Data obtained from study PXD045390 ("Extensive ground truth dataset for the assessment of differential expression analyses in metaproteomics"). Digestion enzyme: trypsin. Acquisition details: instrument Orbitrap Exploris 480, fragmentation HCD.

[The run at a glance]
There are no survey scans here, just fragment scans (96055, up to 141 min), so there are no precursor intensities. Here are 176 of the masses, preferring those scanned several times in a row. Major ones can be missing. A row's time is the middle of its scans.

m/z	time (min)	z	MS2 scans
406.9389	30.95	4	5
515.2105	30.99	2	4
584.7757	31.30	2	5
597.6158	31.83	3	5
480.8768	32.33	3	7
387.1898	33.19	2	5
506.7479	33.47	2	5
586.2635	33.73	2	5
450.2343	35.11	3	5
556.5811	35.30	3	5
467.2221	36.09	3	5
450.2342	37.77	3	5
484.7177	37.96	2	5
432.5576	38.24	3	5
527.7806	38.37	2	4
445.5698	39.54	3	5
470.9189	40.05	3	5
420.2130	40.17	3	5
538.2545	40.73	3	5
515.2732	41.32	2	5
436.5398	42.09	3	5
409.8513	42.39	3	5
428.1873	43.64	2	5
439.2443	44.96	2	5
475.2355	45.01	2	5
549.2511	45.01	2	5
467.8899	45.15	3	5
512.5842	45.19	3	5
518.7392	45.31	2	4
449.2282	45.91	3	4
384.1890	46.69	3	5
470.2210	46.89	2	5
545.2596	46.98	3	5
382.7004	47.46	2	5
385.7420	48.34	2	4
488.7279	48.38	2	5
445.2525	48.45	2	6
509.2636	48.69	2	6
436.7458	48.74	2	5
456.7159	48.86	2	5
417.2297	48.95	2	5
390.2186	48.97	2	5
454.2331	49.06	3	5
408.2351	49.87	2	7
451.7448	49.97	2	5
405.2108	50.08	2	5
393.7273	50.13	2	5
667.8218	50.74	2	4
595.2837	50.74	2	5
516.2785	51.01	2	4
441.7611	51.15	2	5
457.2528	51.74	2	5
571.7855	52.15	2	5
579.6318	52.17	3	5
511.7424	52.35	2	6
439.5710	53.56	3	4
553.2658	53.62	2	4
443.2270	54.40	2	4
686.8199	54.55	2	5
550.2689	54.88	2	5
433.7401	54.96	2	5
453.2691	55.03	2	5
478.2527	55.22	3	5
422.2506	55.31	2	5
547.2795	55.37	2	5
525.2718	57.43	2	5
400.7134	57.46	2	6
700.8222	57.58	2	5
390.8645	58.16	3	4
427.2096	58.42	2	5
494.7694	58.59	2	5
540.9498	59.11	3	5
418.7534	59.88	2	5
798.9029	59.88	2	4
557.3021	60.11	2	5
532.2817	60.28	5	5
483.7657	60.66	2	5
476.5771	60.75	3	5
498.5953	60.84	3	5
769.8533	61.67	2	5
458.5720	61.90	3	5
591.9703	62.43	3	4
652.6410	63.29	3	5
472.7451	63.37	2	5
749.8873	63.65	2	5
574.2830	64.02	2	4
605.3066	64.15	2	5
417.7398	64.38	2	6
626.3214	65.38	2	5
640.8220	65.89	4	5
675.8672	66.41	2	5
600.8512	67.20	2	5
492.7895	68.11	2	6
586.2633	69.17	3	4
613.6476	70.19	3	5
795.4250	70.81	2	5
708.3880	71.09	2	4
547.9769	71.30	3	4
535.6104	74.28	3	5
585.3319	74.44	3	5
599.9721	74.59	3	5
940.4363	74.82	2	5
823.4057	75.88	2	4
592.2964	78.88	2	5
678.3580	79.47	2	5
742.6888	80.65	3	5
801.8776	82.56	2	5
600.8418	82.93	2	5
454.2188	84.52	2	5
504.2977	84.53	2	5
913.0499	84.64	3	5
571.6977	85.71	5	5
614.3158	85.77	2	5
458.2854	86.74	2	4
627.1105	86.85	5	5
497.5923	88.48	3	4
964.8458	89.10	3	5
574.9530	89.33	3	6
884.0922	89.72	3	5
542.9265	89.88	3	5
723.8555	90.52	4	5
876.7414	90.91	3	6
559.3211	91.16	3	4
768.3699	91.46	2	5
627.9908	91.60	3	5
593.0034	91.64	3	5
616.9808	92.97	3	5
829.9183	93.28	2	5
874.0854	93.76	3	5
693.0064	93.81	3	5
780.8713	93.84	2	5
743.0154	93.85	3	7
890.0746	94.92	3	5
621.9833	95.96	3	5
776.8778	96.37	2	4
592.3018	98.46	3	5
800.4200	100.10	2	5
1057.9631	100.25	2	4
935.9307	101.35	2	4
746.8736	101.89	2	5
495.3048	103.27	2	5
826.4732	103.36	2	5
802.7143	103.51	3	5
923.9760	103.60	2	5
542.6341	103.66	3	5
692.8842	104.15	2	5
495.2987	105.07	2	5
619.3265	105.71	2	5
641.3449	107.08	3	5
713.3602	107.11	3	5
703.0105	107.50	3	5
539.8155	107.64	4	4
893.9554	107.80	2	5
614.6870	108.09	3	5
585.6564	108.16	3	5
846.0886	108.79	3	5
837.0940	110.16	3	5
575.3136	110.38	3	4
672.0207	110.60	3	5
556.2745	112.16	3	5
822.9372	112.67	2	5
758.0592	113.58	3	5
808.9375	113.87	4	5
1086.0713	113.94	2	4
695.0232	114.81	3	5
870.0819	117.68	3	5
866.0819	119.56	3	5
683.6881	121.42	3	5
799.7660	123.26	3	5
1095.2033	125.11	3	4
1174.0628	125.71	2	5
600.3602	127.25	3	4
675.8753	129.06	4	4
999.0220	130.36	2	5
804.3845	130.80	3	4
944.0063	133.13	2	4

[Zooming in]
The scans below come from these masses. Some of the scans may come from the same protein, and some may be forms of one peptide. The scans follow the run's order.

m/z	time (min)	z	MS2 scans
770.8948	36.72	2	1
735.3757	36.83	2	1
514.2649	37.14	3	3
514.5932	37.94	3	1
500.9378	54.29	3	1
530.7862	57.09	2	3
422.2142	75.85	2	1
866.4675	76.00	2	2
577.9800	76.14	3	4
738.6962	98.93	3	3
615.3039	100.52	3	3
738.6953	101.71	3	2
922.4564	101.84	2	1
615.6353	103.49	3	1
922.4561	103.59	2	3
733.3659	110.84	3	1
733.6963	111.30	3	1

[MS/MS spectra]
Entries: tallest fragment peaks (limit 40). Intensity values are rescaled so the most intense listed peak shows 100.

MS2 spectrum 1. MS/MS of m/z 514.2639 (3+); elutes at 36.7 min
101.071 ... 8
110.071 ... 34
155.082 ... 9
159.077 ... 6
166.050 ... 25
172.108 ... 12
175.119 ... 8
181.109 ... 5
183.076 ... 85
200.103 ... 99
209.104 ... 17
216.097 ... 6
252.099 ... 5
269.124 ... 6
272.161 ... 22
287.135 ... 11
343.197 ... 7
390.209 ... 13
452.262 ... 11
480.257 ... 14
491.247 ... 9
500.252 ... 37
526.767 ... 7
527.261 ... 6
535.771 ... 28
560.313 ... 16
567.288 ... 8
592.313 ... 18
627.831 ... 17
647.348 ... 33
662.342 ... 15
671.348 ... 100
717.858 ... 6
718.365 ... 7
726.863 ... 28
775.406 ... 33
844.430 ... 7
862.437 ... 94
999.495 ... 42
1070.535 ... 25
Assignment: AQSAIAHSQSGINTR (prob. 0.99)
From: PspA family transcriptional regulator-associated protein (pRL120086, Q1M517, Rhizobium johnstonii)
Labelled peaks:
101.071 ... 8 imm Q
110.071 ... 34 imm H
155.082 ... 9 ?
159.077 ... 6 int(SA)
166.050 ... 25 ?
172.108 ... 12 a2
175.119 ... 8 y1
181.109 ... 5 int(AH-CO)
183.076 ... 85 b2-NH3
200.103 ... 99 b2
209.104 ... 17 int(AH)
216.097 ... 6 int(QS)
252.099 ... 5 ?
269.124 ... 6 b3-H2O
272.161 ... 22 int(SAI)
287.135 ... 11 b3
343.197 ... 7 int(SAIA)
390.209 ... 13 y3
452.262 ... 11 ?
480.257 ... 14 ?
491.247 ... 9 ?
500.252 ... 37 y9(2+)
526.767 ... 7 y10-H2O(2+)
527.261 ... 6 y10-NH3(2+)
535.771 ... 28 y10(2+)
560.313 ... 16 y5
567.288 ... 8 b12-H2O(2+)
592.313 ... 18 y11(2+)
627.831 ... 17 y12(2+)
647.348 ... 33 y6
662.342 ... 15 y13-H2O(2+)
671.348 ... 100 y13(2+)
717.858 ... 6 ?
718.365 ... 7 ?
726.863 ... 28 y14-NH3(2+)
775.406 ... 33 y7
844.430 ... 7 y8-H2O
862.437 ... 94 y8
999.495 ... 42 y9
1070.535 ... 25 y10

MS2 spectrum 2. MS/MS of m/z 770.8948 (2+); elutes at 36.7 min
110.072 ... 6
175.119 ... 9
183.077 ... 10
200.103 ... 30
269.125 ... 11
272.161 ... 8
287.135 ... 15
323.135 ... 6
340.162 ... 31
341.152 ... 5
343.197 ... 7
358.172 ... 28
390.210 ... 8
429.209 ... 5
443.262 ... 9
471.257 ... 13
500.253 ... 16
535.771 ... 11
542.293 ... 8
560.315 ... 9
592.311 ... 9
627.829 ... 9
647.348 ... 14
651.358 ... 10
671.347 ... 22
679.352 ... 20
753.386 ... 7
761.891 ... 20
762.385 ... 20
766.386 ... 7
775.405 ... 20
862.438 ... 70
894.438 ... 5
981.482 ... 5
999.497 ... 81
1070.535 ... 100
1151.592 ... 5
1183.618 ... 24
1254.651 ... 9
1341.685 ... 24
Same neutral mass as scan 1, in a different charge state and at about the same time. The peaks in common include scan 1's y8, y9, y9(2+), y10, y10(2+), y11(2+), y12(2+) and y13(2+).
Assignment: AQSAIAHSQSGINTR (prob. 0.99)
From: PspA family transcriptional regulator-associated protein (pRL120086, Q1M517, Rhizobium johnstonii)
Labelled peaks:
110.072 ... 6 imm H
175.119 ... 9 y1
183.077 ... 10 b2-NH3
200.103 ... 30 b2
269.125 ... 11 b3-H2O
272.161 ... 8 int(SAI)
287.135 ... 15 b3
323.135 ... 6 ?
340.162 ... 31 b4-H2O
341.152 ... 5 ?
343.197 ... 7 int(SAIA)
358.172 ... 28 b4
390.210 ... 8 y3
429.209 ... 5 ?
443.262 ... 9 a5
471.257 ... 13 b5
500.253 ... 16 y9(2+)
535.771 ... 11 y10(2+)
542.293 ... 8 b6
560.315 ... 9 y5
592.311 ... 9 y11(2+)
627.829 ... 9 y12(2+)
647.348 ... 14 y6
651.358 ... 10 a7
671.347 ... 22 y13(2+)
679.352 ... 20 b7
753.386 ... 7 ?
761.891 ... 20 prec-H2O(2+)
762.385 ... 20 prec-NH3(2+)
766.386 ... 7 b8
775.405 ... 20 y7
862.438 ... 70 y8
894.438 ... 5 b9
981.482 ... 5 b10
999.497 ... 81 y9
1070.535 ... 100 y10
1151.592 ... 5 ?
1183.618 ... 24 y11
1254.651 ... 9 y12
1341.685 ... 24 y13

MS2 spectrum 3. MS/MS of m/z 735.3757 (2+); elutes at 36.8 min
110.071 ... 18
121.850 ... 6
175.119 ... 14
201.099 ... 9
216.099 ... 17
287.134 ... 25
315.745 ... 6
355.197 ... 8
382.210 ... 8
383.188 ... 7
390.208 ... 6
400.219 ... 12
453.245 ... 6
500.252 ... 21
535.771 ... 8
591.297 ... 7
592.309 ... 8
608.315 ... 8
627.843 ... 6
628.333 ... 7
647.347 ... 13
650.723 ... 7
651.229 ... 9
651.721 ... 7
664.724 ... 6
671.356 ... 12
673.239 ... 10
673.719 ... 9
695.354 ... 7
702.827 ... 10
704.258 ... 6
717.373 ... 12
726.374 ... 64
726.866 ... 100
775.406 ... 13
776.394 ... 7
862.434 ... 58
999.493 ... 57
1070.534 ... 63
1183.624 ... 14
Compared with scan 1, this peptide measures about 71.03 Da lighter. Recurring here: that scan's y8, y9, y9(2+), y10, y10(2+), y11(2+), y12(2+) and y13(2+). Moved by the same mass: scan 1's b3 to 216.099 (b2 here).
Assignment: QSAIAHSQSGINTR (prob. 0.99)
From: PspA family transcriptional regulator-associated protein (pRL120086, Q1M517, Rhizobium johnstonii)
Labelled peaks:
110.071 ... 18 imm H
121.850 ... 6 ?
175.119 ... 14 y1
201.099 ... 9 ?
216.099 ... 17 b2
287.134 ... 25 b3
315.745 ... 6 ?
355.197 ... 8 ?
382.210 ... 8 b4-H2O
383.188 ... 7 b4-NH3
390.208 ... 6 y3
400.219 ... 12 b4
453.245 ... 6 b5-H2O
500.252 ... 21 y9(2+)
535.771 ... 8 y10(2+)
591.297 ... 7 b6-NH3
592.309 ... 8 y11(2+)
608.315 ... 8 b6
627.843 ... 6 y12(2+)
628.333 ... 7 ?
647.347 ... 13 y6
650.723 ... 7 ?
651.229 ... 9 ?
651.721 ... 7 ?
664.724 ... 6 ?
671.356 ... 12 y13(2+)
673.239 ... 10 ?
673.719 ... 9 ?
695.354 ... 7 b7
702.827 ... 10 ?
704.258 ... 6 ?
717.373 ... 12 ?
726.374 ... 64 prec-H2O(2+)
726.866 ... 100 prec-NH3(2+)
775.406 ... 13 y7
776.394 ... 7 ?
862.434 ... 58 y8
999.493 ... 57 y9
1070.534 ... 63 y10
1183.624 ... 14 y11

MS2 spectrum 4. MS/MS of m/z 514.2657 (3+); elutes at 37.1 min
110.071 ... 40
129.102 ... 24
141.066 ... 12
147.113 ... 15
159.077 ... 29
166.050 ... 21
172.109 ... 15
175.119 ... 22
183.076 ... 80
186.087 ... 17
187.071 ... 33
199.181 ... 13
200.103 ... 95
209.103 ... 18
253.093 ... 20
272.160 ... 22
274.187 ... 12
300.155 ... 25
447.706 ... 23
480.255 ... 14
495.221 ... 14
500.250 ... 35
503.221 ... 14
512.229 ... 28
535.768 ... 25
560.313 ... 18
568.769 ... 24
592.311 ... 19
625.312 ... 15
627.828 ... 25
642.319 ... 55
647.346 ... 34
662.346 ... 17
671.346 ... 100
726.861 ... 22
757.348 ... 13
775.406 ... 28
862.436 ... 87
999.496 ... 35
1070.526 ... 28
Same neutral mass as scan 2, in a different charge state and at about the same time. Recurring here: that scan's y8, y9, y9(2+), y10, y10(2+), y11(2+), y12(2+) and y13(2+).
Assignment: AQSAIAHSQSGINTR (prob. 0.99)
From: PspA family transcriptional regulator-associated protein (pRL120086, Q1M517, Rhizobium johnstonii)
Labelled peaks:
110.071 ... 40 imm H
129.102 ... 24 ?
141.066 ... 12 int(SA-H2O)
147.113 ... 15 ?
159.077 ... 29 int(SA)
166.050 ... 21 ?
172.109 ... 15 a2
175.119 ... 22 y1
183.076 ... 80 b2-NH3
186.087 ... 17 ?
187.071 ... 33 ?
199.181 ... 13 ?
200.103 ... 95 b2
209.103 ... 18 int(AH)
253.093 ... 20 ?
272.160 ... 22 int(SAI)
274.187 ... 12 ?
300.155 ... 25 ?
447.706 ... 23 ?
480.255 ... 14 ?
495.221 ... 14 ?
500.250 ... 35 y9(2+)
503.221 ... 14 ?
512.229 ... 28 ?
535.768 ... 25 y10(2+)
560.313 ... 18 y5
568.769 ... 24 ?
592.311 ... 19 y11(2+)
625.312 ... 15 ?
627.828 ... 25 y12(2+)
642.319 ... 55 ?
647.346 ... 34 y6
662.346 ... 17 y13-H2O(2+)
671.346 ... 100 y13(2+)
726.861 ... 22 y14-NH3(2+)
757.348 ... 13 ?
775.406 ... 28 y7
862.436 ... 87 y8
999.496 ... 35 y9
1070.526 ... 28 y10

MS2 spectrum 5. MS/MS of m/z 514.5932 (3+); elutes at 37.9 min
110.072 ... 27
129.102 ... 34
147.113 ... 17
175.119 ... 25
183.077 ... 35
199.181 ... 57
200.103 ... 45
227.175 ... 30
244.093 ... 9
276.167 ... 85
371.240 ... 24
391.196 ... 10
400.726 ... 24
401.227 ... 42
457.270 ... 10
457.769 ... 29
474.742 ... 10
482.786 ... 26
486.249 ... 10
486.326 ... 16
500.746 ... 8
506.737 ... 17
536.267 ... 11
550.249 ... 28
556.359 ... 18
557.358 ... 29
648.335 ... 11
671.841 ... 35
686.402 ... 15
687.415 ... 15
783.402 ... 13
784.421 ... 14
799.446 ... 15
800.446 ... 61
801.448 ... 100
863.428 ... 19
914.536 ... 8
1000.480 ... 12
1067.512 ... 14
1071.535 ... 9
Against scan 4, the neutral mass is about 0.98 Da heavier. Shared peaks include that scan's b2 and y1. Shifted by that mass, divided by the ion's charge: scan 4's y6 to 648.335, y8 to 863.428, y9 to 1000.480, y9(2+) to 500.746, y10(2+) to 536.267.
Assignment: AQSAIAHSQSGIN[Deamidated]TR (prob. 0.99)
From: PspA family transcriptional regulator-associated protein (pRL120086, Q1M517, Rhizobium johnstonii)
Labelled peaks:
110.072 ... 27 imm H
129.102 ... 34 ?
147.113 ... 17 ?
175.119 ... 25 y1
183.077 ... 35 b2-NH3
199.181 ... 57 ?
200.103 ... 45 b2
227.175 ... 30 ?
244.093 ... 9 ?
276.167 ... 85 y2
371.240 ... 24 ?
391.196 ... 10 y3
400.726 ... 24 ?
401.227 ... 42 ?
457.270 ... 10 ?
457.769 ... 29 ?
474.742 ... 10 ?
482.786 ... 26 ?
486.249 ... 10 ?
486.326 ... 16 ?
500.746 ... 8 y9(2+)
506.737 ... 17 ?
536.267 ... 11 y10(2+)
550.249 ... 28 ?
556.359 ... 18 ?
557.358 ... 29 ?
648.335 ... 11 y6
671.841 ... 35 y13(2+)
686.402 ... 15 ?
687.415 ... 15 ?
783.402 ... 13 ?
784.421 ... 14 ?
799.446 ... 15 ?
800.446 ... 61 ?
801.448 ... 100 ?
863.428 ... 19 y8
914.536 ... 8 ?
1000.480 ... 12 y9
1067.512 ... 14 ?
1071.535 ... 9 y10

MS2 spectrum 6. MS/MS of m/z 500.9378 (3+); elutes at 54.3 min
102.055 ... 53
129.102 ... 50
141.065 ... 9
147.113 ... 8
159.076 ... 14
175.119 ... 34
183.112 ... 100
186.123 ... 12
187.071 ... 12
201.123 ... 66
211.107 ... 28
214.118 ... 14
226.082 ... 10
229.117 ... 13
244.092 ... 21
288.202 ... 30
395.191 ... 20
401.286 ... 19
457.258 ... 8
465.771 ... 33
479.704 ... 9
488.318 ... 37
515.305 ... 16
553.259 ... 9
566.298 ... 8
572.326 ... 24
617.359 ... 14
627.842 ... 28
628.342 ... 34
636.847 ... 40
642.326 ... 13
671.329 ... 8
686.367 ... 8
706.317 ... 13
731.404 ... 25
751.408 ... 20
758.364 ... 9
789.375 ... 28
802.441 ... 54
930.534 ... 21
Assignment: EVENVKANESLLR (prob. 0.99)
From: PspA family transcriptional regulator-associated protein (pRL120086, Q1M517, Rhizobium johnstonii)
Labelled peaks:
102.055 ... 53 a1
129.102 ... 50 ?
141.065 ... 9 ?
147.113 ... 8 ?
159.076 ... 14 ?
175.119 ... 34 y1
183.112 ... 100 ?
186.123 ... 12 int(NV-CO)
187.071 ... 12 ?
201.123 ... 66 a2
211.107 ... 28 b2-H2O
214.118 ... 14 int(NV)
226.082 ... 10 int(EN-H2O)
229.117 ... 13 b2
244.092 ... 21 int(EN)
288.202 ... 30 y2
395.191 ... 20 ?
401.286 ... 19 y3
457.258 ... 8 y8-NH3(2+)
465.771 ... 33 y8(2+)
479.704 ... 9 ?
488.318 ... 37 y4
515.305 ... 16 y9(2+)
553.259 ... 9 b5-H2O
566.298 ... 8 ?
572.326 ... 24 y10(2+)
617.359 ... 14 y5
627.842 ... 28 y11-H2O(2+)
628.342 ... 34 y11-H2O(2+) 13C
636.847 ... 40 y11(2+)
642.326 ... 13 ?
671.329 ... 8 ?
686.367 ... 8 ?
706.317 ... 13 ?
731.404 ... 25 y6
751.408 ... 20 ?
758.364 ... 9 ?
789.375 ... 28 ?
802.441 ... 54 y7
930.534 ... 21 y8

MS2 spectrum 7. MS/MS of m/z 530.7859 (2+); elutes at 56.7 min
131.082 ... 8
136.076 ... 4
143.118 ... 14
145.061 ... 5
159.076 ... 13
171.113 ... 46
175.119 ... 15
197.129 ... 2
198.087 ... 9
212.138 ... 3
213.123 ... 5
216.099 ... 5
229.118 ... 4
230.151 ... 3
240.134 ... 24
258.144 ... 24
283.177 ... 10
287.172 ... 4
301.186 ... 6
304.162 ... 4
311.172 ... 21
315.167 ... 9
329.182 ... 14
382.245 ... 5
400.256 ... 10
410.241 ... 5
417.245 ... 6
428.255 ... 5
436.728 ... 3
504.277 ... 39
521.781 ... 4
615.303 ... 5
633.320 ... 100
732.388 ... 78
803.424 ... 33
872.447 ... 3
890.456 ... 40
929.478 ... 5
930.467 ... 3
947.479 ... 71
Assignment: LGSAVESLER (prob. 0.99)
From: PspA family transcriptional regulator-associated protein (pRL120086, Q1M517, Rhizobium johnstonii)
Labelled peaks:
131.082 ... 8 int(SA-CO)
136.076 ... 4 ?
143.118 ... 14 a2
145.061 ... 5 int(GS)
159.076 ... 13 int(SA)
171.113 ... 46 b2
175.119 ... 15 y1
197.129 ... 2 ?
198.087 ... 9 int(GSA-H2O)
212.138 ... 3 ?
213.123 ... 5 ?
216.099 ... 5 int(GSA)
229.118 ... 4 int(VE)
230.151 ... 3 a3
240.134 ... 24 b3-H2O
258.144 ... 24 b3
283.177 ... 10 ?
287.172 ... 4 ?
301.186 ... 6 a4
304.162 ... 4 y2
311.172 ... 21 b4-H2O
315.167 ... 9 int(GSAV)
329.182 ... 14 b4
382.245 ... 5 ?
400.256 ... 10 a5
410.241 ... 5 b5-H2O
417.245 ... 6 y3
428.255 ... 5 b5
436.728 ... 3 y8-H2O(2+)
504.277 ... 39 y4
521.781 ... 4 prec-H2O(2+)
615.303 ... 5 y5-H2O
633.320 ... 100 y5
732.388 ... 78 y6
803.424 ... 33 y7
872.447 ... 3 y8-H2O
890.456 ... 40 y8
929.478 ... 5 ?
930.467 ... 3 ?
947.479 ... 71 y9

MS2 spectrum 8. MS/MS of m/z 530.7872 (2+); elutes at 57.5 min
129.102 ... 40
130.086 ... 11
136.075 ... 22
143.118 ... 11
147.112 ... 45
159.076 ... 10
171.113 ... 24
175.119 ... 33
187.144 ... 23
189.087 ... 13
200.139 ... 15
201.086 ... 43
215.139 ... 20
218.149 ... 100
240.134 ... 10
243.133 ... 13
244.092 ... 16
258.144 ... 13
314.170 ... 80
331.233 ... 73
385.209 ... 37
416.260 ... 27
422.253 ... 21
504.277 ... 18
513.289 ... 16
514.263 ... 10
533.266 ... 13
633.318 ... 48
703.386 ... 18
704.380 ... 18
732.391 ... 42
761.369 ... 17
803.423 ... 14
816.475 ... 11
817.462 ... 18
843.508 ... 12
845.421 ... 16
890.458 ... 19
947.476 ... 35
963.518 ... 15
Same precursor as scan 7. The peaks in common include scan 7's b3, y1, y4, y5, y6, y7, y8 and y9.
Assignment: LGSAVESLER (prob. 0.99)
From: PspA family transcriptional regulator-associated protein (pRL120086, Q1M517, Rhizobium johnstonii)
Labelled peaks:
129.102 ... 40 ?
130.086 ... 11 ?
136.075 ... 22 ?
143.118 ... 11 a2
147.112 ... 45 ?
159.076 ... 10 ?
171.113 ... 24 b2
175.119 ... 33 y1
187.144 ... 23 ?
189.087 ... 13 ?
200.139 ... 15 ?
201.086 ... 43 ?
215.139 ... 20 ?
218.149 ... 100 ?
240.134 ... 10 b3-H2O
243.133 ... 13 ?
244.092 ... 16 ?
258.144 ... 13 b3
314.170 ... 80 ?
331.233 ... 73 ?
385.209 ... 37 ?
416.260 ... 27 ?
422.253 ... 21 ?
504.277 ... 18 y4
513.289 ... 16 ?
514.263 ... 10 ?
533.266 ... 13 ?
633.318 ... 48 y5
703.386 ... 18 ?
704.380 ... 18 ?
732.391 ... 42 y6
761.369 ... 17 ?
803.423 ... 14 y7
816.475 ... 11 ?
817.462 ... 18 ?
843.508 ... 12 ?
845.421 ... 16 ?
890.458 ... 19 y8
947.476 ... 35 y9
963.518 ... 15 ?

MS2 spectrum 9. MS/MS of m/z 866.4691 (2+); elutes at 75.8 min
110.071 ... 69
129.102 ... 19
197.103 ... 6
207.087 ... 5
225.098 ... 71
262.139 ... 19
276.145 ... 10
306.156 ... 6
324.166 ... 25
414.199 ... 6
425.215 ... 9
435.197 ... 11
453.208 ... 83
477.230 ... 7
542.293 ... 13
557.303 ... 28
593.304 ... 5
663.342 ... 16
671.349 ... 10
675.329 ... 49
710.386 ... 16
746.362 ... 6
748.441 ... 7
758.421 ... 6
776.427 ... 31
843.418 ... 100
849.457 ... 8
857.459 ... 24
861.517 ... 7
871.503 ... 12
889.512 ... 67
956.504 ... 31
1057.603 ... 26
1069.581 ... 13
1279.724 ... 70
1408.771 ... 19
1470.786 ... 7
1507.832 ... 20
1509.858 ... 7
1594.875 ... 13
Assignment: HSVEPILLPAPTSQKD (prob. 0.99)
From: PspA family transcriptional regulator-associated protein (pRL120086, Q1M517, Rhizobium johnstonii)
Labelled peaks:
110.071 ... 69 imm H
129.102 ... 19 ?
197.103 ... 6 a2
207.087 ... 5 b2-H2O
225.098 ... 71 b2
262.139 ... 19 y2
276.145 ... 10 ?
306.156 ... 6 b3-H2O
324.166 ... 25 b3
414.199 ... 6 int(PTSQ)
425.215 ... 9 a4
435.197 ... 11 b4-H2O
453.208 ... 83 b4
477.230 ... 7 y4
542.293 ... 13 int(PTSQK)
557.303 ... 28 ?
593.304 ... 5 ?
663.342 ... 16 b6
671.349 ... 10 ?
675.329 ... 49 y6
710.386 ... 16 ?
746.362 ... 6 y7
748.441 ... 7 ?
758.421 ... 6 b7-H2O
776.427 ... 31 b7
843.418 ... 100 y8
849.457 ... 8 ?
857.459 ... 24 prec-H2O(2+)
861.517 ... 7 a8
871.503 ... 12 b8-H2O
889.512 ... 67 b8
956.504 ... 31 y9
1057.603 ... 26 b10
1069.581 ... 13 y10
1279.724 ... 70 y12
1408.771 ... 19 y13
1470.786 ... 7 b14
1507.832 ... 20 y14
1509.858 ... 7 ?
1594.875 ... 13 y15

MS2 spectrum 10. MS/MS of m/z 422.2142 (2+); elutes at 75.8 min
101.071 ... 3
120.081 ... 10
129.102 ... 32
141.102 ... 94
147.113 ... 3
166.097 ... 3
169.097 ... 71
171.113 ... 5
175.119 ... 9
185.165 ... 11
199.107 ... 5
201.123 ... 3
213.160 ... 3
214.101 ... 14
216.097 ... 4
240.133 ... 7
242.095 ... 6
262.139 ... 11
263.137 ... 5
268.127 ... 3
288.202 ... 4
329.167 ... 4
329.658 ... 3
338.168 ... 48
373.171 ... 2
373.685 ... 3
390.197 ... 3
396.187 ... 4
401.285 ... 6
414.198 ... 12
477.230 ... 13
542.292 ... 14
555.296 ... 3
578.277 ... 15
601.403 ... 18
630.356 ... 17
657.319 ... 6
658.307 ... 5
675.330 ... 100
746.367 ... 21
Compared with scan 9, the neutral mass is about 888.51 Da lighter. Recurring here: scan 9's y2, y4, y6 and y7. Shifted by that mass: that scan's b10 to 169.097 (b2 here).
Assignment: PAPTSQKD (prob. 0.99)
From: PspA family transcriptional regulator-associated protein (pRL120086, Q1M517, Rhizobium johnstonii)
Labelled peaks:
101.071 ... 3 imm Q
120.081 ... 10 ?
129.102 ... 32 ?
141.102 ... 94 a2
147.113 ... 3 ?
166.097 ... 3 ?
169.097 ... 71 b2
171.113 ... 5 int(PT-CO)
175.119 ... 9 ?
185.165 ... 11 ?
199.107 ... 5 int(PT)
201.123 ... 3 ?
213.160 ... 3 ?
214.101 ... 14 ?
216.097 ... 4 int(SQ)
240.133 ... 7 ?
242.095 ... 6 ?
262.139 ... 11 y2
263.137 ... 5 ?
268.127 ... 3 ?
288.202 ... 4 ?
329.167 ... 4 y6-H2O(2+)
329.658 ... 3 y6-NH3(2+)
338.168 ... 48 y6(2+)
373.171 ... 2 y3-NH3
373.685 ... 3 y7(2+)
390.197 ... 3 y3
396.187 ... 4 ?
401.285 ... 6 ?
414.198 ... 12 int(PTSQ)
477.230 ... 13 y4
542.292 ... 14 int(PTSQK)
555.296 ... 3 ?
578.277 ... 15 y5
601.403 ... 18 ?
630.356 ... 17 ?
657.319 ... 6 y6-H2O
658.307 ... 5 y6-NH3
675.330 ... 100 y6
746.367 ... 21 y7

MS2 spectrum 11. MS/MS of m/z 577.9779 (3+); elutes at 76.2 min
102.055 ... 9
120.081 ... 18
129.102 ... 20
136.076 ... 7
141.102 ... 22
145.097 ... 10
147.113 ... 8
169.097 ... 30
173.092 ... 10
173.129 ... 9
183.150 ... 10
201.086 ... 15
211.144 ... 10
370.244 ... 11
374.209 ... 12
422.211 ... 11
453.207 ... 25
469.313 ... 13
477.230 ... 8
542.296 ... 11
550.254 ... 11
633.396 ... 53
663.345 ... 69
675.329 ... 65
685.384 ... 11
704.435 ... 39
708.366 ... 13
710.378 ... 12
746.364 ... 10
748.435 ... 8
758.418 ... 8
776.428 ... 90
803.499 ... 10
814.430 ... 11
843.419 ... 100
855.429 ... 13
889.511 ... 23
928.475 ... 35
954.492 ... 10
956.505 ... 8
The same neutral mass as scan 9, in a different charge state and at about the same time. Recurring here: that scan's b6, b7, b8, y4, y6, y7, y8 and y9.
Assignment: HSVEPILLPAPTSQKD (prob. 0.99)
From: PspA family transcriptional regulator-associated protein (pRL120086, Q1M517, Rhizobium johnstonii)
Labelled peaks:
102.055 ... 9 imm E
120.081 ... 18 ?
129.102 ... 20 ?
136.076 ... 7 ?
141.102 ... 22 int(PA-CO)
145.097 ... 10 ?
147.113 ... 8 ?
169.097 ... 30 int(PA)
173.092 ... 10 ?
173.129 ... 9 ?
183.150 ... 10 int(PI-CO)
201.086 ... 15 ?
211.144 ... 10 int(PI)
370.244 ... 11 ?
374.209 ... 12 ?
422.211 ... 11 y8(2+)
453.207 ... 25 b4
469.313 ... 13 ?
477.230 ... 8 y4
542.296 ... 11 int(PTSQK)
550.254 ... 11 b5
633.396 ... 53 ?
663.345 ... 69 b6
675.329 ... 65 y6
685.384 ... 11 ?
704.435 ... 39 ?
708.366 ... 13 ?
710.378 ... 12 ?
746.364 ... 10 y7
748.435 ... 8 a7
758.418 ... 8 b7-H2O
776.428 ... 90 b7
803.499 ... 10 ?
814.430 ... 11 ?
843.419 ... 100 y8
855.429 ... 13 ?
889.511 ... 23 b8
928.475 ... 35 ?
954.492 ... 10 ?
956.505 ... 8 y9

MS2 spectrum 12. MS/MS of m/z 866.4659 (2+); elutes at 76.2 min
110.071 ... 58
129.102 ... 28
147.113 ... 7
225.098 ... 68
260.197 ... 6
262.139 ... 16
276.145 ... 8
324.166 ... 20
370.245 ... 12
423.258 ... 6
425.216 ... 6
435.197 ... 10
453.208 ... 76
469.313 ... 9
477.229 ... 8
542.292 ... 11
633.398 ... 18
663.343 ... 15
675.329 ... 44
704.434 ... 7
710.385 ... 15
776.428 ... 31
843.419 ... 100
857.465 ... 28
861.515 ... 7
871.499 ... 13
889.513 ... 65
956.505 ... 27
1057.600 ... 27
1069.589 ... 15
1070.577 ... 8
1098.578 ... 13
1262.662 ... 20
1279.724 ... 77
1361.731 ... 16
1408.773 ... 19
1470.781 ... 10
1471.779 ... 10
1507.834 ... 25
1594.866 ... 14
Same neutral mass as scan 11, in a different charge state and at about the same time. Shared peaks include that scan's b4, b6, b7, b8, y4, y6, y8 and y9.
Assignment: HSVEPILLPAPTSQKD (prob. 0.99)
From: PspA family transcriptional regulator-associated protein (pRL120086, Q1M517, Rhizobium johnstonii)
Labelled peaks:
110.071 ... 58 imm H
129.102 ... 28 ?
147.113 ... 7 ?
225.098 ... 68 b2
260.197 ... 6 ?
262.139 ... 16 y2
276.145 ... 8 ?
324.166 ... 20 b3
370.245 ... 12 ?
423.258 ... 6 ?
425.216 ... 6 a4
435.197 ... 10 b4-H2O
453.208 ... 76 b4
469.313 ... 9 ?
477.229 ... 8 y4
542.292 ... 11 int(PTSQK)
633.398 ... 18 ?
663.343 ... 15 b6
675.329 ... 44 y6
704.434 ... 7 ?
710.385 ... 15 ?
776.428 ... 31 b7
843.419 ... 100 y8
857.465 ... 28 prec-H2O(2+)
861.515 ... 7 a8
871.499 ... 13 b8-H2O
889.513 ... 65 b8
956.505 ... 27 y9
1057.600 ... 27 b10
1069.589 ... 15 y10
1070.577 ... 8 ?
1098.578 ... 13 ?
1262.662 ... 20 ?
1279.724 ... 77 y12
1361.731 ... 16 ?
1408.773 ... 19 y13
1470.781 ... 10 b14
1471.779 ... 10 b14 13C
1507.834 ... 25 y14
1594.866 ... 14 y15

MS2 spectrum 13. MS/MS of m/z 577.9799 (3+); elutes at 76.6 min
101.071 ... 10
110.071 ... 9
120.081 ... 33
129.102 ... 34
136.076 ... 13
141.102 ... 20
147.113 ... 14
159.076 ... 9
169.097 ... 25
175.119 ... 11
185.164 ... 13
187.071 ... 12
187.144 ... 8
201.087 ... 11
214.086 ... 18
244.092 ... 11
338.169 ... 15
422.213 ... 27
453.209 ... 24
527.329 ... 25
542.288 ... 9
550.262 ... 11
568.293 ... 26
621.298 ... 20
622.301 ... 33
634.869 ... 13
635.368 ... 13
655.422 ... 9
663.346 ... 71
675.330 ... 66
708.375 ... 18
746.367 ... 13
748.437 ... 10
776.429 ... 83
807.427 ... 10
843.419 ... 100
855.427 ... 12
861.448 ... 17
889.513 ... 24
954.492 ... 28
Same neutral mass as scan 12, in a different charge state and at about the same time. Shared peaks include that scan's b4, b6, b7, b8, y6 and y8.
Assignment: HSVEPILLPAPTSQKD (prob. 0.90)
From: PspA family transcriptional regulator-associated protein (pRL120086, Q1M517, Rhizobium johnstonii)
Labelled peaks:
101.071 ... 10 imm Q
110.071 ... 9 imm H
120.081 ... 33 ?
129.102 ... 34 ?
136.076 ... 13 ?
141.102 ... 20 int(PA-CO)
147.113 ... 14 ?
159.076 ... 9 ?
169.097 ... 25 int(PA)
175.119 ... 11 ?
185.164 ... 13 ?
187.071 ... 12 ?
187.144 ... 8 ?
201.087 ... 11 ?
214.086 ... 18 ?
244.092 ... 11 ?
338.169 ... 15 y6(2+)
422.213 ... 27 y8(2+)
453.209 ... 24 b4
527.329 ... 25 ?
542.288 ... 9 ?
550.262 ... 11 b5
568.293 ... 26 ?
621.298 ... 20 ?
622.301 ... 33 ?
634.869 ... 13 ?
635.368 ... 13 ?
655.422 ... 9 ?
663.346 ... 71 b6
675.330 ... 66 y6
708.375 ... 18 ?
746.367 ... 13 y7
748.437 ... 10 a7
776.429 ... 83 b7
807.427 ... 10 ?
843.419 ... 100 y8
855.427 ... 12 ?
861.448 ... 17 ?
889.513 ... 24 b8
954.492 ... 28 ?

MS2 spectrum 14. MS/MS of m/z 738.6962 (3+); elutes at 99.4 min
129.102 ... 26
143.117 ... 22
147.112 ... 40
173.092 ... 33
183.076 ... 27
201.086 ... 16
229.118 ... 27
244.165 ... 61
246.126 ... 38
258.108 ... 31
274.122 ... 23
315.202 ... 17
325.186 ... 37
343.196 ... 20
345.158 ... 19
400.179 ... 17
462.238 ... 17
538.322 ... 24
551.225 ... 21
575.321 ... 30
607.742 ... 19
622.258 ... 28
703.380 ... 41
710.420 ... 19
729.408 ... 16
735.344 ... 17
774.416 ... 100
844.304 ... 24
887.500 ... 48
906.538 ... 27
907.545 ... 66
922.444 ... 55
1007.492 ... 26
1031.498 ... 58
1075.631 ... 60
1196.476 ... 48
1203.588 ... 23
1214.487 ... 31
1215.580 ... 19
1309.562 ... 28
Assignment: EAGIGSSSHSADDILAQLM[Oxidation]APK (prob. 0.99)
From: PspA family transcriptional regulator-associated protein (pRL120086, Q1M517, Rhizobium johnstonii)
Labelled peaks:
129.102 ... 26 y1-H2O
143.117 ... 22 ?
147.112 ... 40 y1
173.092 ... 33 a2
183.076 ... 27 b2-H2O
201.086 ... 16 b2
229.118 ... 27 int(DI)
244.165 ... 61 y2
246.126 ... 38 ?
258.108 ... 31 b3
274.122 ... 23 ?
315.202 ... 17 y3
325.186 ... 37 ?
343.196 ... 20 ?
345.158 ... 19 ?
400.179 ... 17 ?
462.238 ... 17 y4
538.322 ... 24 ?
551.225 ... 21 ?
575.321 ... 30 y5
607.742 ... 19 ?
622.258 ... 28 ?
703.380 ... 41 y6
710.420 ... 19 y7-CH4SO
729.408 ... 16 ?
735.344 ... 17 ?
774.416 ... 100 y7
844.304 ... 24 ?
887.500 ... 48 y8
906.538 ... 27 ?
907.545 ... 66 ?
922.444 ... 55 y18(2+)
1007.492 ... 26 y20(2+)
1031.498 ... 58 ?
1075.631 ... 60 ?
1196.476 ... 48 b13-H2O
1203.588 ... 23 ?
1214.487 ... 31 b13
1215.580 ... 19 ?
1309.562 ... 28 b14-H2O

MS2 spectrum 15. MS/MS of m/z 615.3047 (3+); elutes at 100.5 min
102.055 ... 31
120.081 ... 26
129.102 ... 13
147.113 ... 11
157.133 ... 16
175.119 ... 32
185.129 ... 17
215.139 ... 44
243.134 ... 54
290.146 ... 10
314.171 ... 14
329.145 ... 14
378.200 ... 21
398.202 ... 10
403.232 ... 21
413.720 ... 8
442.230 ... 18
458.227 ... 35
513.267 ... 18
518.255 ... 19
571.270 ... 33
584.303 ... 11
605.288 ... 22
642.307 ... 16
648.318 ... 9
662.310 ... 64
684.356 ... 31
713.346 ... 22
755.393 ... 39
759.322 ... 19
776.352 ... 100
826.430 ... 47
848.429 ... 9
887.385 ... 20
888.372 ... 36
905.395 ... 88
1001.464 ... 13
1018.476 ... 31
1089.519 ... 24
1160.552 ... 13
Assignment: IEAGAELAALENGSDLDR (prob. 0.99)
From: PspA family transcriptional regulator-associated protein (pRL120086, Q1M517, Rhizobium johnstonii)
Labelled peaks:
102.055 ... 31 imm E
120.081 ... 26 ?
129.102 ... 13 ?
147.113 ... 11 ?
157.133 ... 16 int(LA-CO)
175.119 ... 32 y1
185.129 ... 17 int(LA)
215.139 ... 44 a2
243.134 ... 54 b2
290.146 ... 10 y2
314.171 ... 14 b3
329.145 ... 14 int(EAGA)
378.200 ... 21 ?
398.202 ... 10 ?
403.232 ... 21 y3
413.720 ... 8 ?
442.230 ... 18 b5
458.227 ... 35 ?
513.267 ... 18 ?
518.255 ... 19 y4
571.270 ... 33 b6
584.303 ... 11 ?
605.288 ... 22 y5
642.307 ... 16 ?
648.318 ... 9 ?
662.310 ... 64 y6
684.356 ... 31 b7
713.346 ... 22 ?
755.393 ... 39 b8
759.322 ... 19 y7-NH3
776.352 ... 100 y7
826.430 ... 47 b9
848.429 ... 9 ?
887.385 ... 20 y8-H2O
888.372 ... 36 y8-NH3
905.395 ... 88 y8
1001.464 ... 13 ?
1018.476 ... 31 y9
1089.519 ... 24 y10
1160.552 ... 13 y11

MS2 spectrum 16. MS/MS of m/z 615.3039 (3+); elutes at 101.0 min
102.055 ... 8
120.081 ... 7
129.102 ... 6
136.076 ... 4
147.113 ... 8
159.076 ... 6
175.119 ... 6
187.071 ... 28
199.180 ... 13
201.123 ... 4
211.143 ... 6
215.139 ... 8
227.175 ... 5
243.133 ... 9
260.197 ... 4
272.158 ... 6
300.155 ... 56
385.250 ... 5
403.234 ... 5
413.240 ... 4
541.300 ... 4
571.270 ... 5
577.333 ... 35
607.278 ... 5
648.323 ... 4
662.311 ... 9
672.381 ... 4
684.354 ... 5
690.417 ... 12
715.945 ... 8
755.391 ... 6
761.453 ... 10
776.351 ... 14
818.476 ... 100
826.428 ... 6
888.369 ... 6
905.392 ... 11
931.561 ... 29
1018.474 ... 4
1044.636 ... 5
The same precursor as scan 15 and at about the same time. Shared peaks include that scan's b7, b8, b9, y1, y6, y7, y8 and y9.
Assignment: IEAGAELAALENGSDLDR (prob. 0.99)
From: PspA family transcriptional regulator-associated protein (pRL120086, Q1M517, Rhizobium johnstonii)
Labelled peaks:
102.055 ... 8 imm E
120.081 ... 7 ?
129.102 ... 6 ?
136.076 ... 4 ?
147.113 ... 8 ?
159.076 ... 6 ?
175.119 ... 6 y1
187.071 ... 28 ?
199.180 ... 13 ?
201.123 ... 4 ?
211.143 ... 6 ?
215.139 ... 8 a2
227.175 ... 5 ?
243.133 ... 9 b2
260.197 ... 4 ?
272.158 ... 6 ?
300.155 ... 56 ?
385.250 ... 5 ?
403.234 ... 5 ?
413.240 ... 4 ?
541.300 ... 4 ?
571.270 ... 5 b6
577.333 ... 35 ?
607.278 ... 5 ?
648.323 ... 4 ?
662.311 ... 9 y6
672.381 ... 4 ?
684.354 ... 5 b7
690.417 ... 12 ?
715.945 ... 8 ?
755.391 ... 6 b8
761.453 ... 10 ?
776.351 ... 14 y7
818.476 ... 100 ?
826.428 ... 6 b9
888.369 ... 6 y8-NH3
905.392 ... 11 y8
931.561 ... 29 ?
1018.474 ... 4 y9
1044.636 ... 5 ?
Probable second peptide in the scan: GELIGALPGYLK, 2+, precursor 615.86. Ions: y1 147.113, b2 187.071, y2 260.197, b3 300.155, b4 413.240, b6 541.300, y5 577.333, y6 690.417, y7 761.453, y8 818.476, y9 931.561, y10 1044.636

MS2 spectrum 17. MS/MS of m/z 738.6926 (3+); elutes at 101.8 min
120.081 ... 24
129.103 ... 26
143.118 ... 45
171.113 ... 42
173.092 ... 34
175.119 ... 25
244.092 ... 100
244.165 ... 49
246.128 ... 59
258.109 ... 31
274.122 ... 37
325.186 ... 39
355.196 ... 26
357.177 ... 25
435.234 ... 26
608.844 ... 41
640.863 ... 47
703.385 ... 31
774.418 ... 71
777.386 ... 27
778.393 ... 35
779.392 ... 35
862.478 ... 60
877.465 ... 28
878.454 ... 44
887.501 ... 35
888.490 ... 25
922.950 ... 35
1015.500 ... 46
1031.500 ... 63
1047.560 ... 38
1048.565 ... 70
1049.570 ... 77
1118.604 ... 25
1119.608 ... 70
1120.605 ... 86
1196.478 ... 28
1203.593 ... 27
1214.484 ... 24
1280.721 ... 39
Same precursor as scan 14, but 2 min later. Shared peaks include that scan's b3, b13, y2, y6, y7 and y8.
Assignment: EAGIGSSSHSADDILAQLM[Oxidation]APK (prob. 0.90)
From: PspA family transcriptional regulator-associated protein (pRL120086, Q1M517, Rhizobium johnstonii)
Labelled peaks:
120.081 ... 24 ?
129.103 ... 26 y1-H2O
143.118 ... 45 ?
171.113 ... 42 ?
173.092 ... 34 a2
175.119 ... 25 ?
244.092 ... 100 ?
244.165 ... 49 y2
246.128 ... 59 ?
258.109 ... 31 b3
274.122 ... 37 ?
325.186 ... 39 ?
355.196 ... 26 ?
357.177 ... 25 ?
435.234 ... 26 ?
608.844 ... 41 ?
640.863 ... 47 ?
703.385 ... 31 y6
774.418 ... 71 y7
777.386 ... 27 ?
778.393 ... 35 ?
779.392 ... 35 ?
862.478 ... 60 ?
877.465 ... 28 ?
878.454 ... 44 ?
887.501 ... 35 y8
888.490 ... 25 ?
922.950 ... 35 ?
1015.500 ... 46 ?
1031.500 ... 63 ?
1047.560 ... 38 ?
1048.565 ... 70 ?
1049.570 ... 77 ?
1118.604 ... 25 ?
1119.608 ... 70 ?
1120.605 ... 86 ?
1196.478 ... 28 b13-H2O
1203.593 ... 27 ?
1214.484 ... 24 b13
1280.721 ... 39 ?
Probable second peptide in the scan: DGAIAGLVVQDPYR, 2+, precursor 737.39. Ions: y1 175.119, b3 244.092, b4 357.177, y3 435.234, y6 777.386

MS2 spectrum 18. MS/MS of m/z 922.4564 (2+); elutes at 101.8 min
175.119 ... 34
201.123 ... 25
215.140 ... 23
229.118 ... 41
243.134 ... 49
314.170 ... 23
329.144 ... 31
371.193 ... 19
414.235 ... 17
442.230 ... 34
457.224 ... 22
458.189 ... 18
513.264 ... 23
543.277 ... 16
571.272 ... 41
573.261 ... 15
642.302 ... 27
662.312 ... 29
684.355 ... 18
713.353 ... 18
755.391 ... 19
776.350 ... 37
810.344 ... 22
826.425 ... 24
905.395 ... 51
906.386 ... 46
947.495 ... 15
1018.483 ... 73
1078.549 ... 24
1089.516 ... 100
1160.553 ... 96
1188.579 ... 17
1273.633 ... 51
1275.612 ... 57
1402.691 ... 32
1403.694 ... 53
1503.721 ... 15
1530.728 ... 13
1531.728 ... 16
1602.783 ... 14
Same neutral mass as scan 15, in a different charge state. The peaks in common include scan 15's b9, y1, y6, y7, y8, y9, y10 and y11.
Assignment: IEAGAELAALENGSDLDR (prob. 0.99)
From: PspA family transcriptional regulator-associated protein (pRL120086, Q1M517, Rhizobium johnstonii)
Labelled peaks:
175.119 ... 34 y1
201.123 ... 25 int(DL-CO)
215.140 ... 23 a2
229.118 ... 41 int(DL)
243.134 ... 49 b2
314.170 ... 23 b3
329.144 ... 31 int(EAGA)
371.193 ... 19 b4
414.235 ... 17 a5
442.230 ... 34 b5
457.224 ... 22 ?
458.189 ... 18 ?
513.264 ... 23 ?
543.277 ... 16 a6
571.272 ... 41 b6
573.261 ... 15 ?
642.302 ... 27 ?
662.312 ... 29 y6
684.355 ... 18 b7
713.353 ... 18 ?
755.391 ... 19 b8
776.350 ... 37 y7
810.344 ... 22 ?
826.425 ... 24 b9
905.395 ... 51 y8
906.386 ... 46 ?
947.495 ... 15 ?
1018.483 ... 73 y9
1078.549 ... 24 ?
1089.516 ... 100 y10
1160.553 ... 96 y11
1188.579 ... 17 ?
1273.633 ... 51 y12
1275.612 ... 57 ?
1402.691 ... 32 y13
1403.694 ... 53 y13 13C
1503.721 ... 15 ?
1530.728 ... 13 y15
1531.728 ... 16 y15 13C
1602.783 ... 14 ?

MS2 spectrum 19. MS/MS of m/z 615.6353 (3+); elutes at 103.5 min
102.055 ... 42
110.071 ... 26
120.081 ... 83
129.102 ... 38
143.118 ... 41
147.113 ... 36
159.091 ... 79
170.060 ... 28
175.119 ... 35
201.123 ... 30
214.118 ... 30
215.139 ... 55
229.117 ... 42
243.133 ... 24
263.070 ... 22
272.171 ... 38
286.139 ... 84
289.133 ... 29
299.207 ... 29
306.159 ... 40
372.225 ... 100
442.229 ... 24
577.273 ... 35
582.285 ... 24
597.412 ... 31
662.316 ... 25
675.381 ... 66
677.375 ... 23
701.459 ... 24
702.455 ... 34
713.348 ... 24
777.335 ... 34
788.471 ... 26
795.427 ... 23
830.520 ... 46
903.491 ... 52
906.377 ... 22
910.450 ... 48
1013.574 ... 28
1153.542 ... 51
Relative to scan 18, the neutral mass is about 0.99 Da heavier. Recurring here: that scan's b2, b5, y1 and y6. Moved by the same mass: that scan's y7 to 777.335, y8 to 906.377.
Assignment: IEAGAELAALEN[Deamidated]GSDLDR (prob. 0.90)
From: PspA family transcriptional regulator-associated protein (pRL120086, Q1M517, Rhizobium johnstonii)
Labelled peaks:
102.055 ... 42 imm E
110.071 ... 26 ?
120.081 ... 83 ?
129.102 ... 38 ?
143.118 ... 41 ?
147.113 ... 36 ?
159.091 ... 79 ?
170.060 ... 28 ?
175.119 ... 35 y1
201.123 ... 30 ?
214.118 ... 30 ?
215.139 ... 55 a2
229.117 ... 42 ?
243.133 ... 24 b2
263.070 ... 22 ?
272.171 ... 38 ?
286.139 ... 84 ?
289.133 ... 29 ?
299.207 ... 29 ?
306.159 ... 40 ?
372.225 ... 100 ?
442.229 ... 24 b5
577.273 ... 35 ?
582.285 ... 24 ?
597.412 ... 31 ?
662.316 ... 25 y6
675.381 ... 66 ?
677.375 ... 23 ?
701.459 ... 24 ?
702.455 ... 34 ?
713.348 ... 24 ?
777.335 ... 34 y7
788.471 ... 26 ?
795.427 ... 23 ?
830.520 ... 46 ?
903.491 ... 52 ?
906.377 ... 22 y8
910.450 ... 48 ?
1013.574 ... 28 ?
1153.542 ... 51 ?

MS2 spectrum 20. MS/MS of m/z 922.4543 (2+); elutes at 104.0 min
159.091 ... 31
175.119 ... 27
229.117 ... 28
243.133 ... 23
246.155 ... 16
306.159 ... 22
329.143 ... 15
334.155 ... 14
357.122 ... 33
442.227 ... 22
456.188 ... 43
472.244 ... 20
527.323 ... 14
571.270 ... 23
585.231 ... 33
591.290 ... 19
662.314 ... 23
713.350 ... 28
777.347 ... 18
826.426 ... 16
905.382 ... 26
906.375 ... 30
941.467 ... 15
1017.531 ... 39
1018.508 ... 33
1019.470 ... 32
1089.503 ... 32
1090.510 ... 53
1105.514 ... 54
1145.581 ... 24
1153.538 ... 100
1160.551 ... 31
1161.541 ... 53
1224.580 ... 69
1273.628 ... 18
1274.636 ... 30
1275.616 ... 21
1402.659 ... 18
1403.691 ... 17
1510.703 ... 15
Same neutral mass as scan 15, at another charge, but 4 min later. Shared peaks include scan 15's b5, b6, b9, y1, y6, y8, y10 and y11.
Assignment: IEAGAELAALENGSDLDR (prob. 0.99)
From: PspA family transcriptional regulator-associated protein (pRL120086, Q1M517, Rhizobium johnstonii)
Labelled peaks:
159.091 ... 31 ?
175.119 ... 27 y1
229.117 ... 28 ?
243.133 ... 23 b2
246.155 ... 16 ?
306.159 ... 22 ?
329.143 ... 15 int(EAGA)
334.155 ... 14 ?
357.122 ... 33 ?
442.227 ... 22 b5
456.188 ... 43 ?
472.244 ... 20 ?
527.323 ... 14 ?
571.270 ... 23 b6
585.231 ... 33 ?
591.290 ... 19 ?
662.314 ... 23 y6
713.350 ... 28 ?
777.347 ... 18 ?
826.426 ... 16 b9
905.382 ... 26 y8
906.375 ... 30 ?
941.467 ... 15 ?
1017.531 ... 39 ?
1018.508 ... 33 ?
1019.470 ... 32 ?
1089.503 ... 32 y10
1090.510 ... 53 ?
1105.514 ... 54 ?
1145.581 ... 24 ?
1153.538 ... 100 ?
1160.551 ... 31 y11
1161.541 ... 53 ?
1224.580 ... 69 ?
1273.628 ... 18 y12
1274.636 ... 30 ?
1275.616 ... 21 ?
1402.659 ... 18 y13
1403.691 ... 17 ?
1510.703 ... 15 ?

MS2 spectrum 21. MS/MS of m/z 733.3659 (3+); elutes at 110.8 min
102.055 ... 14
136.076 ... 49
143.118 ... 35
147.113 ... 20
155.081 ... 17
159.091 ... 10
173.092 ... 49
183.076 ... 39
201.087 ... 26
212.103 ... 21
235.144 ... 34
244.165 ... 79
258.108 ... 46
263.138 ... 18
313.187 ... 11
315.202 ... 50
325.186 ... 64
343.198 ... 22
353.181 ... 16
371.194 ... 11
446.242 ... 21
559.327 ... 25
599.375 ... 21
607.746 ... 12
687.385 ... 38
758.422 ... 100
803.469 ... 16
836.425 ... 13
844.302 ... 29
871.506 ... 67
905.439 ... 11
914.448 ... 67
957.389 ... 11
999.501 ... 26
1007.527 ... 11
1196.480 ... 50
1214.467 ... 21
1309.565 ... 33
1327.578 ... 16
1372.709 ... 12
Compared with scan 17, this peptide measures about 15.98 Da lighter. Recurring here: scan 17's b3 and y2. Shifted by that mass: scan 17's y7 to 758.422, y8 to 871.506.
Assignment: EAGIGSSSHSADDILAQLMAPK (prob. 0.99)
From: PspA family transcriptional regulator-associated protein (pRL120086, Q1M517, Rhizobium johnstonii)
Labelled peaks:
102.055 ... 14 a1
136.076 ... 49 ?
143.118 ... 35 ?
147.113 ... 20 y1
155.081 ... 17 ?
159.091 ... 10 ?
173.092 ... 49 a2
183.076 ... 39 b2-H2O
201.087 ... 26 b2
212.103 ... 21 ?
235.144 ... 34 ?
244.165 ... 79 y2
258.108 ... 46 b3
263.138 ... 18 ?
313.187 ... 11 int(LAQ)
315.202 ... 50 y3
325.186 ... 64 ?
343.198 ... 22 a4
353.181 ... 16 b4-H2O
371.194 ... 11 b4
446.242 ... 21 y4
559.327 ... 25 y5
599.375 ... 21 ?
607.746 ... 12 b13(2+)
687.385 ... 38 y6
758.422 ... 100 y7
803.469 ... 16 ?
836.425 ... 13 ?
844.302 ... 29 ?
871.506 ... 67 y8
905.439 ... 11 y18-H2O(2+)
914.448 ... 67 y18(2+)
957.389 ... 11 ?
999.501 ... 26 y20(2+)
1007.527 ... 11 ?
1196.480 ... 50 b13-H2O
1214.467 ... 21 ?
1309.565 ... 33 b14-H2O
1327.578 ... 16 b14
1372.709 ... 12 y13

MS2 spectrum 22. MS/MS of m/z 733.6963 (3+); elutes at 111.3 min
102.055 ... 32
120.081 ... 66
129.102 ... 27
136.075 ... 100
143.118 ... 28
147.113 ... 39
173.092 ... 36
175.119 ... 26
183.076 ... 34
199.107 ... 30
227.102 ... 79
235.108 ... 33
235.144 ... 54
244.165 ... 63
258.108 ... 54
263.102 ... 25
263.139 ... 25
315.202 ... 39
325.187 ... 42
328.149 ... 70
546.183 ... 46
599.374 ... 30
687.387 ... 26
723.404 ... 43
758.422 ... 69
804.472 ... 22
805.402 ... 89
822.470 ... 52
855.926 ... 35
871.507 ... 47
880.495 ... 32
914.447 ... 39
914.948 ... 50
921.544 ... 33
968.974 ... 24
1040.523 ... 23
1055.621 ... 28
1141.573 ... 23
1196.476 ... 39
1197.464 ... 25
Assignment: EAGIGSSSHSADDILAQLMAPK picked at isotope +1 (prob. 0.90)
From: PspA family transcriptional regulator-associated protein (pRL120086, Q1M517, Rhizobium johnstonii)
Labelled peaks:
102.055 ... 32 a1
120.081 ... 66 ?
129.102 ... 27 y1-H2O
136.075 ... 100 ?
143.118 ... 28 ?
147.113 ... 39 y1
173.092 ... 36 a2
175.119 ... 26 ?
183.076 ... 34 b2-H2O
199.107 ... 30 ?
227.102 ... 79 ?
235.108 ... 33 ?
235.144 ... 54 ?
244.165 ... 63 y2
258.108 ... 54 b3
263.102 ... 25 ?
263.139 ... 25 ?
315.202 ... 39 y3
325.187 ... 42 ?
328.149 ... 70 ?
546.183 ... 46 ?
599.374 ... 30 ?
687.387 ... 26 y6
723.404 ... 43 ?
758.422 ... 69 y7
804.472 ... 22 ?
805.402 ... 89 ?
822.470 ... 52 ?
855.926 ... 35 ?
871.507 ... 47 y8
880.495 ... 32 ?
914.447 ... 39 y18(2+)
914.948 ... 50 y18(2+) 13C
921.544 ... 33 ?
968.974 ... 24 ?
1040.523 ... 23 ?
1055.621 ... 28 ?
1141.573 ... 23 ?
1196.476 ... 39 b13-H2O
1197.464 ... 25 ?

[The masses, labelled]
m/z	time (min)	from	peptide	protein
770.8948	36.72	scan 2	AQSAIAHSQSGINTR	PspA family transcriptional regulator-associated protein (Q1M517)
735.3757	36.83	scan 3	QSAIAHSQSGINTR	PspA family transcriptional regulator-associated protein (Q1M517)
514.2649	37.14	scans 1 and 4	AQSAIAHSQSGINTR	PspA family transcriptional regulator-associated protein (Q1M517)
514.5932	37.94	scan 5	AQSAIAHSQSGIN[Deamidated]TR	PspA family transcriptional regulator-associated protein (Q1M517)
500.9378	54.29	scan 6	EVENVKANESLLR	PspA family transcriptional regulator-associated protein (Q1M517)
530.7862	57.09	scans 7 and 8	LGSAVESLER	PspA family transcriptional regulator-associated protein (Q1M517)
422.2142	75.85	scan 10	PAPTSQKD	PspA family transcriptional regulator-associated protein (Q1M517)
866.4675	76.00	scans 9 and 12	HSVEPILLPAPTSQKD	PspA family transcriptional regulator-associated protein (Q1M517)
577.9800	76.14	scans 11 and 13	HSVEPILLPAPTSQKD	PspA family transcriptional regulator-associated protein (Q1M517)
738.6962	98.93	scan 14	EAGIGSSSHSADDILAQLM[Oxidation]APK	PspA family transcriptional regulator-associated protein (Q1M517)
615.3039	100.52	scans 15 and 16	IEAGAELAALENGSDLDR	PspA family transcriptional regulator-associated protein (Q1M517)
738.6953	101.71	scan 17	EAGIGSSSHSADDILAQLM[Oxidation]APK	PspA family transcriptional regulator-associated protein (Q1M517)
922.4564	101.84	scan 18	IEAGAELAALENGSDLDR	PspA family transcriptional regulator-associated protein (Q1M517)
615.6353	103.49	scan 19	IEAGAELAALEN[Deamidated]GSDLDR	PspA family transcriptional regulator-associated protein (Q1M517)
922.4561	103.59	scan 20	IEAGAELAALENGSDLDR	PspA family transcriptional regulator-associated protein (Q1M517)
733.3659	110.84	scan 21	EAGIGSSSHSADDILAQLMAPK	PspA family transcriptional regulator-associated protein (Q1M517)
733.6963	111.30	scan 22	EAGIGSSSHSADDILAQLMAPK picked at isotope +1	PspA family transcriptional regulator-associated protein (Q1M517)

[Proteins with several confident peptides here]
- Scans 1, 2, 3, 4, 5, 6, 7, 8, 9, 10, 11, 12, 13, 14, 15, 16, 17, 18, 19, 20, 21 and 22: 8 peptides of PspA family transcriptional regulator-associated protein (pRL120086, Q1M517, Rhizobium johnstonii). These scans cover residues 137-174, 186-203 and 207-244 of its 244 residues.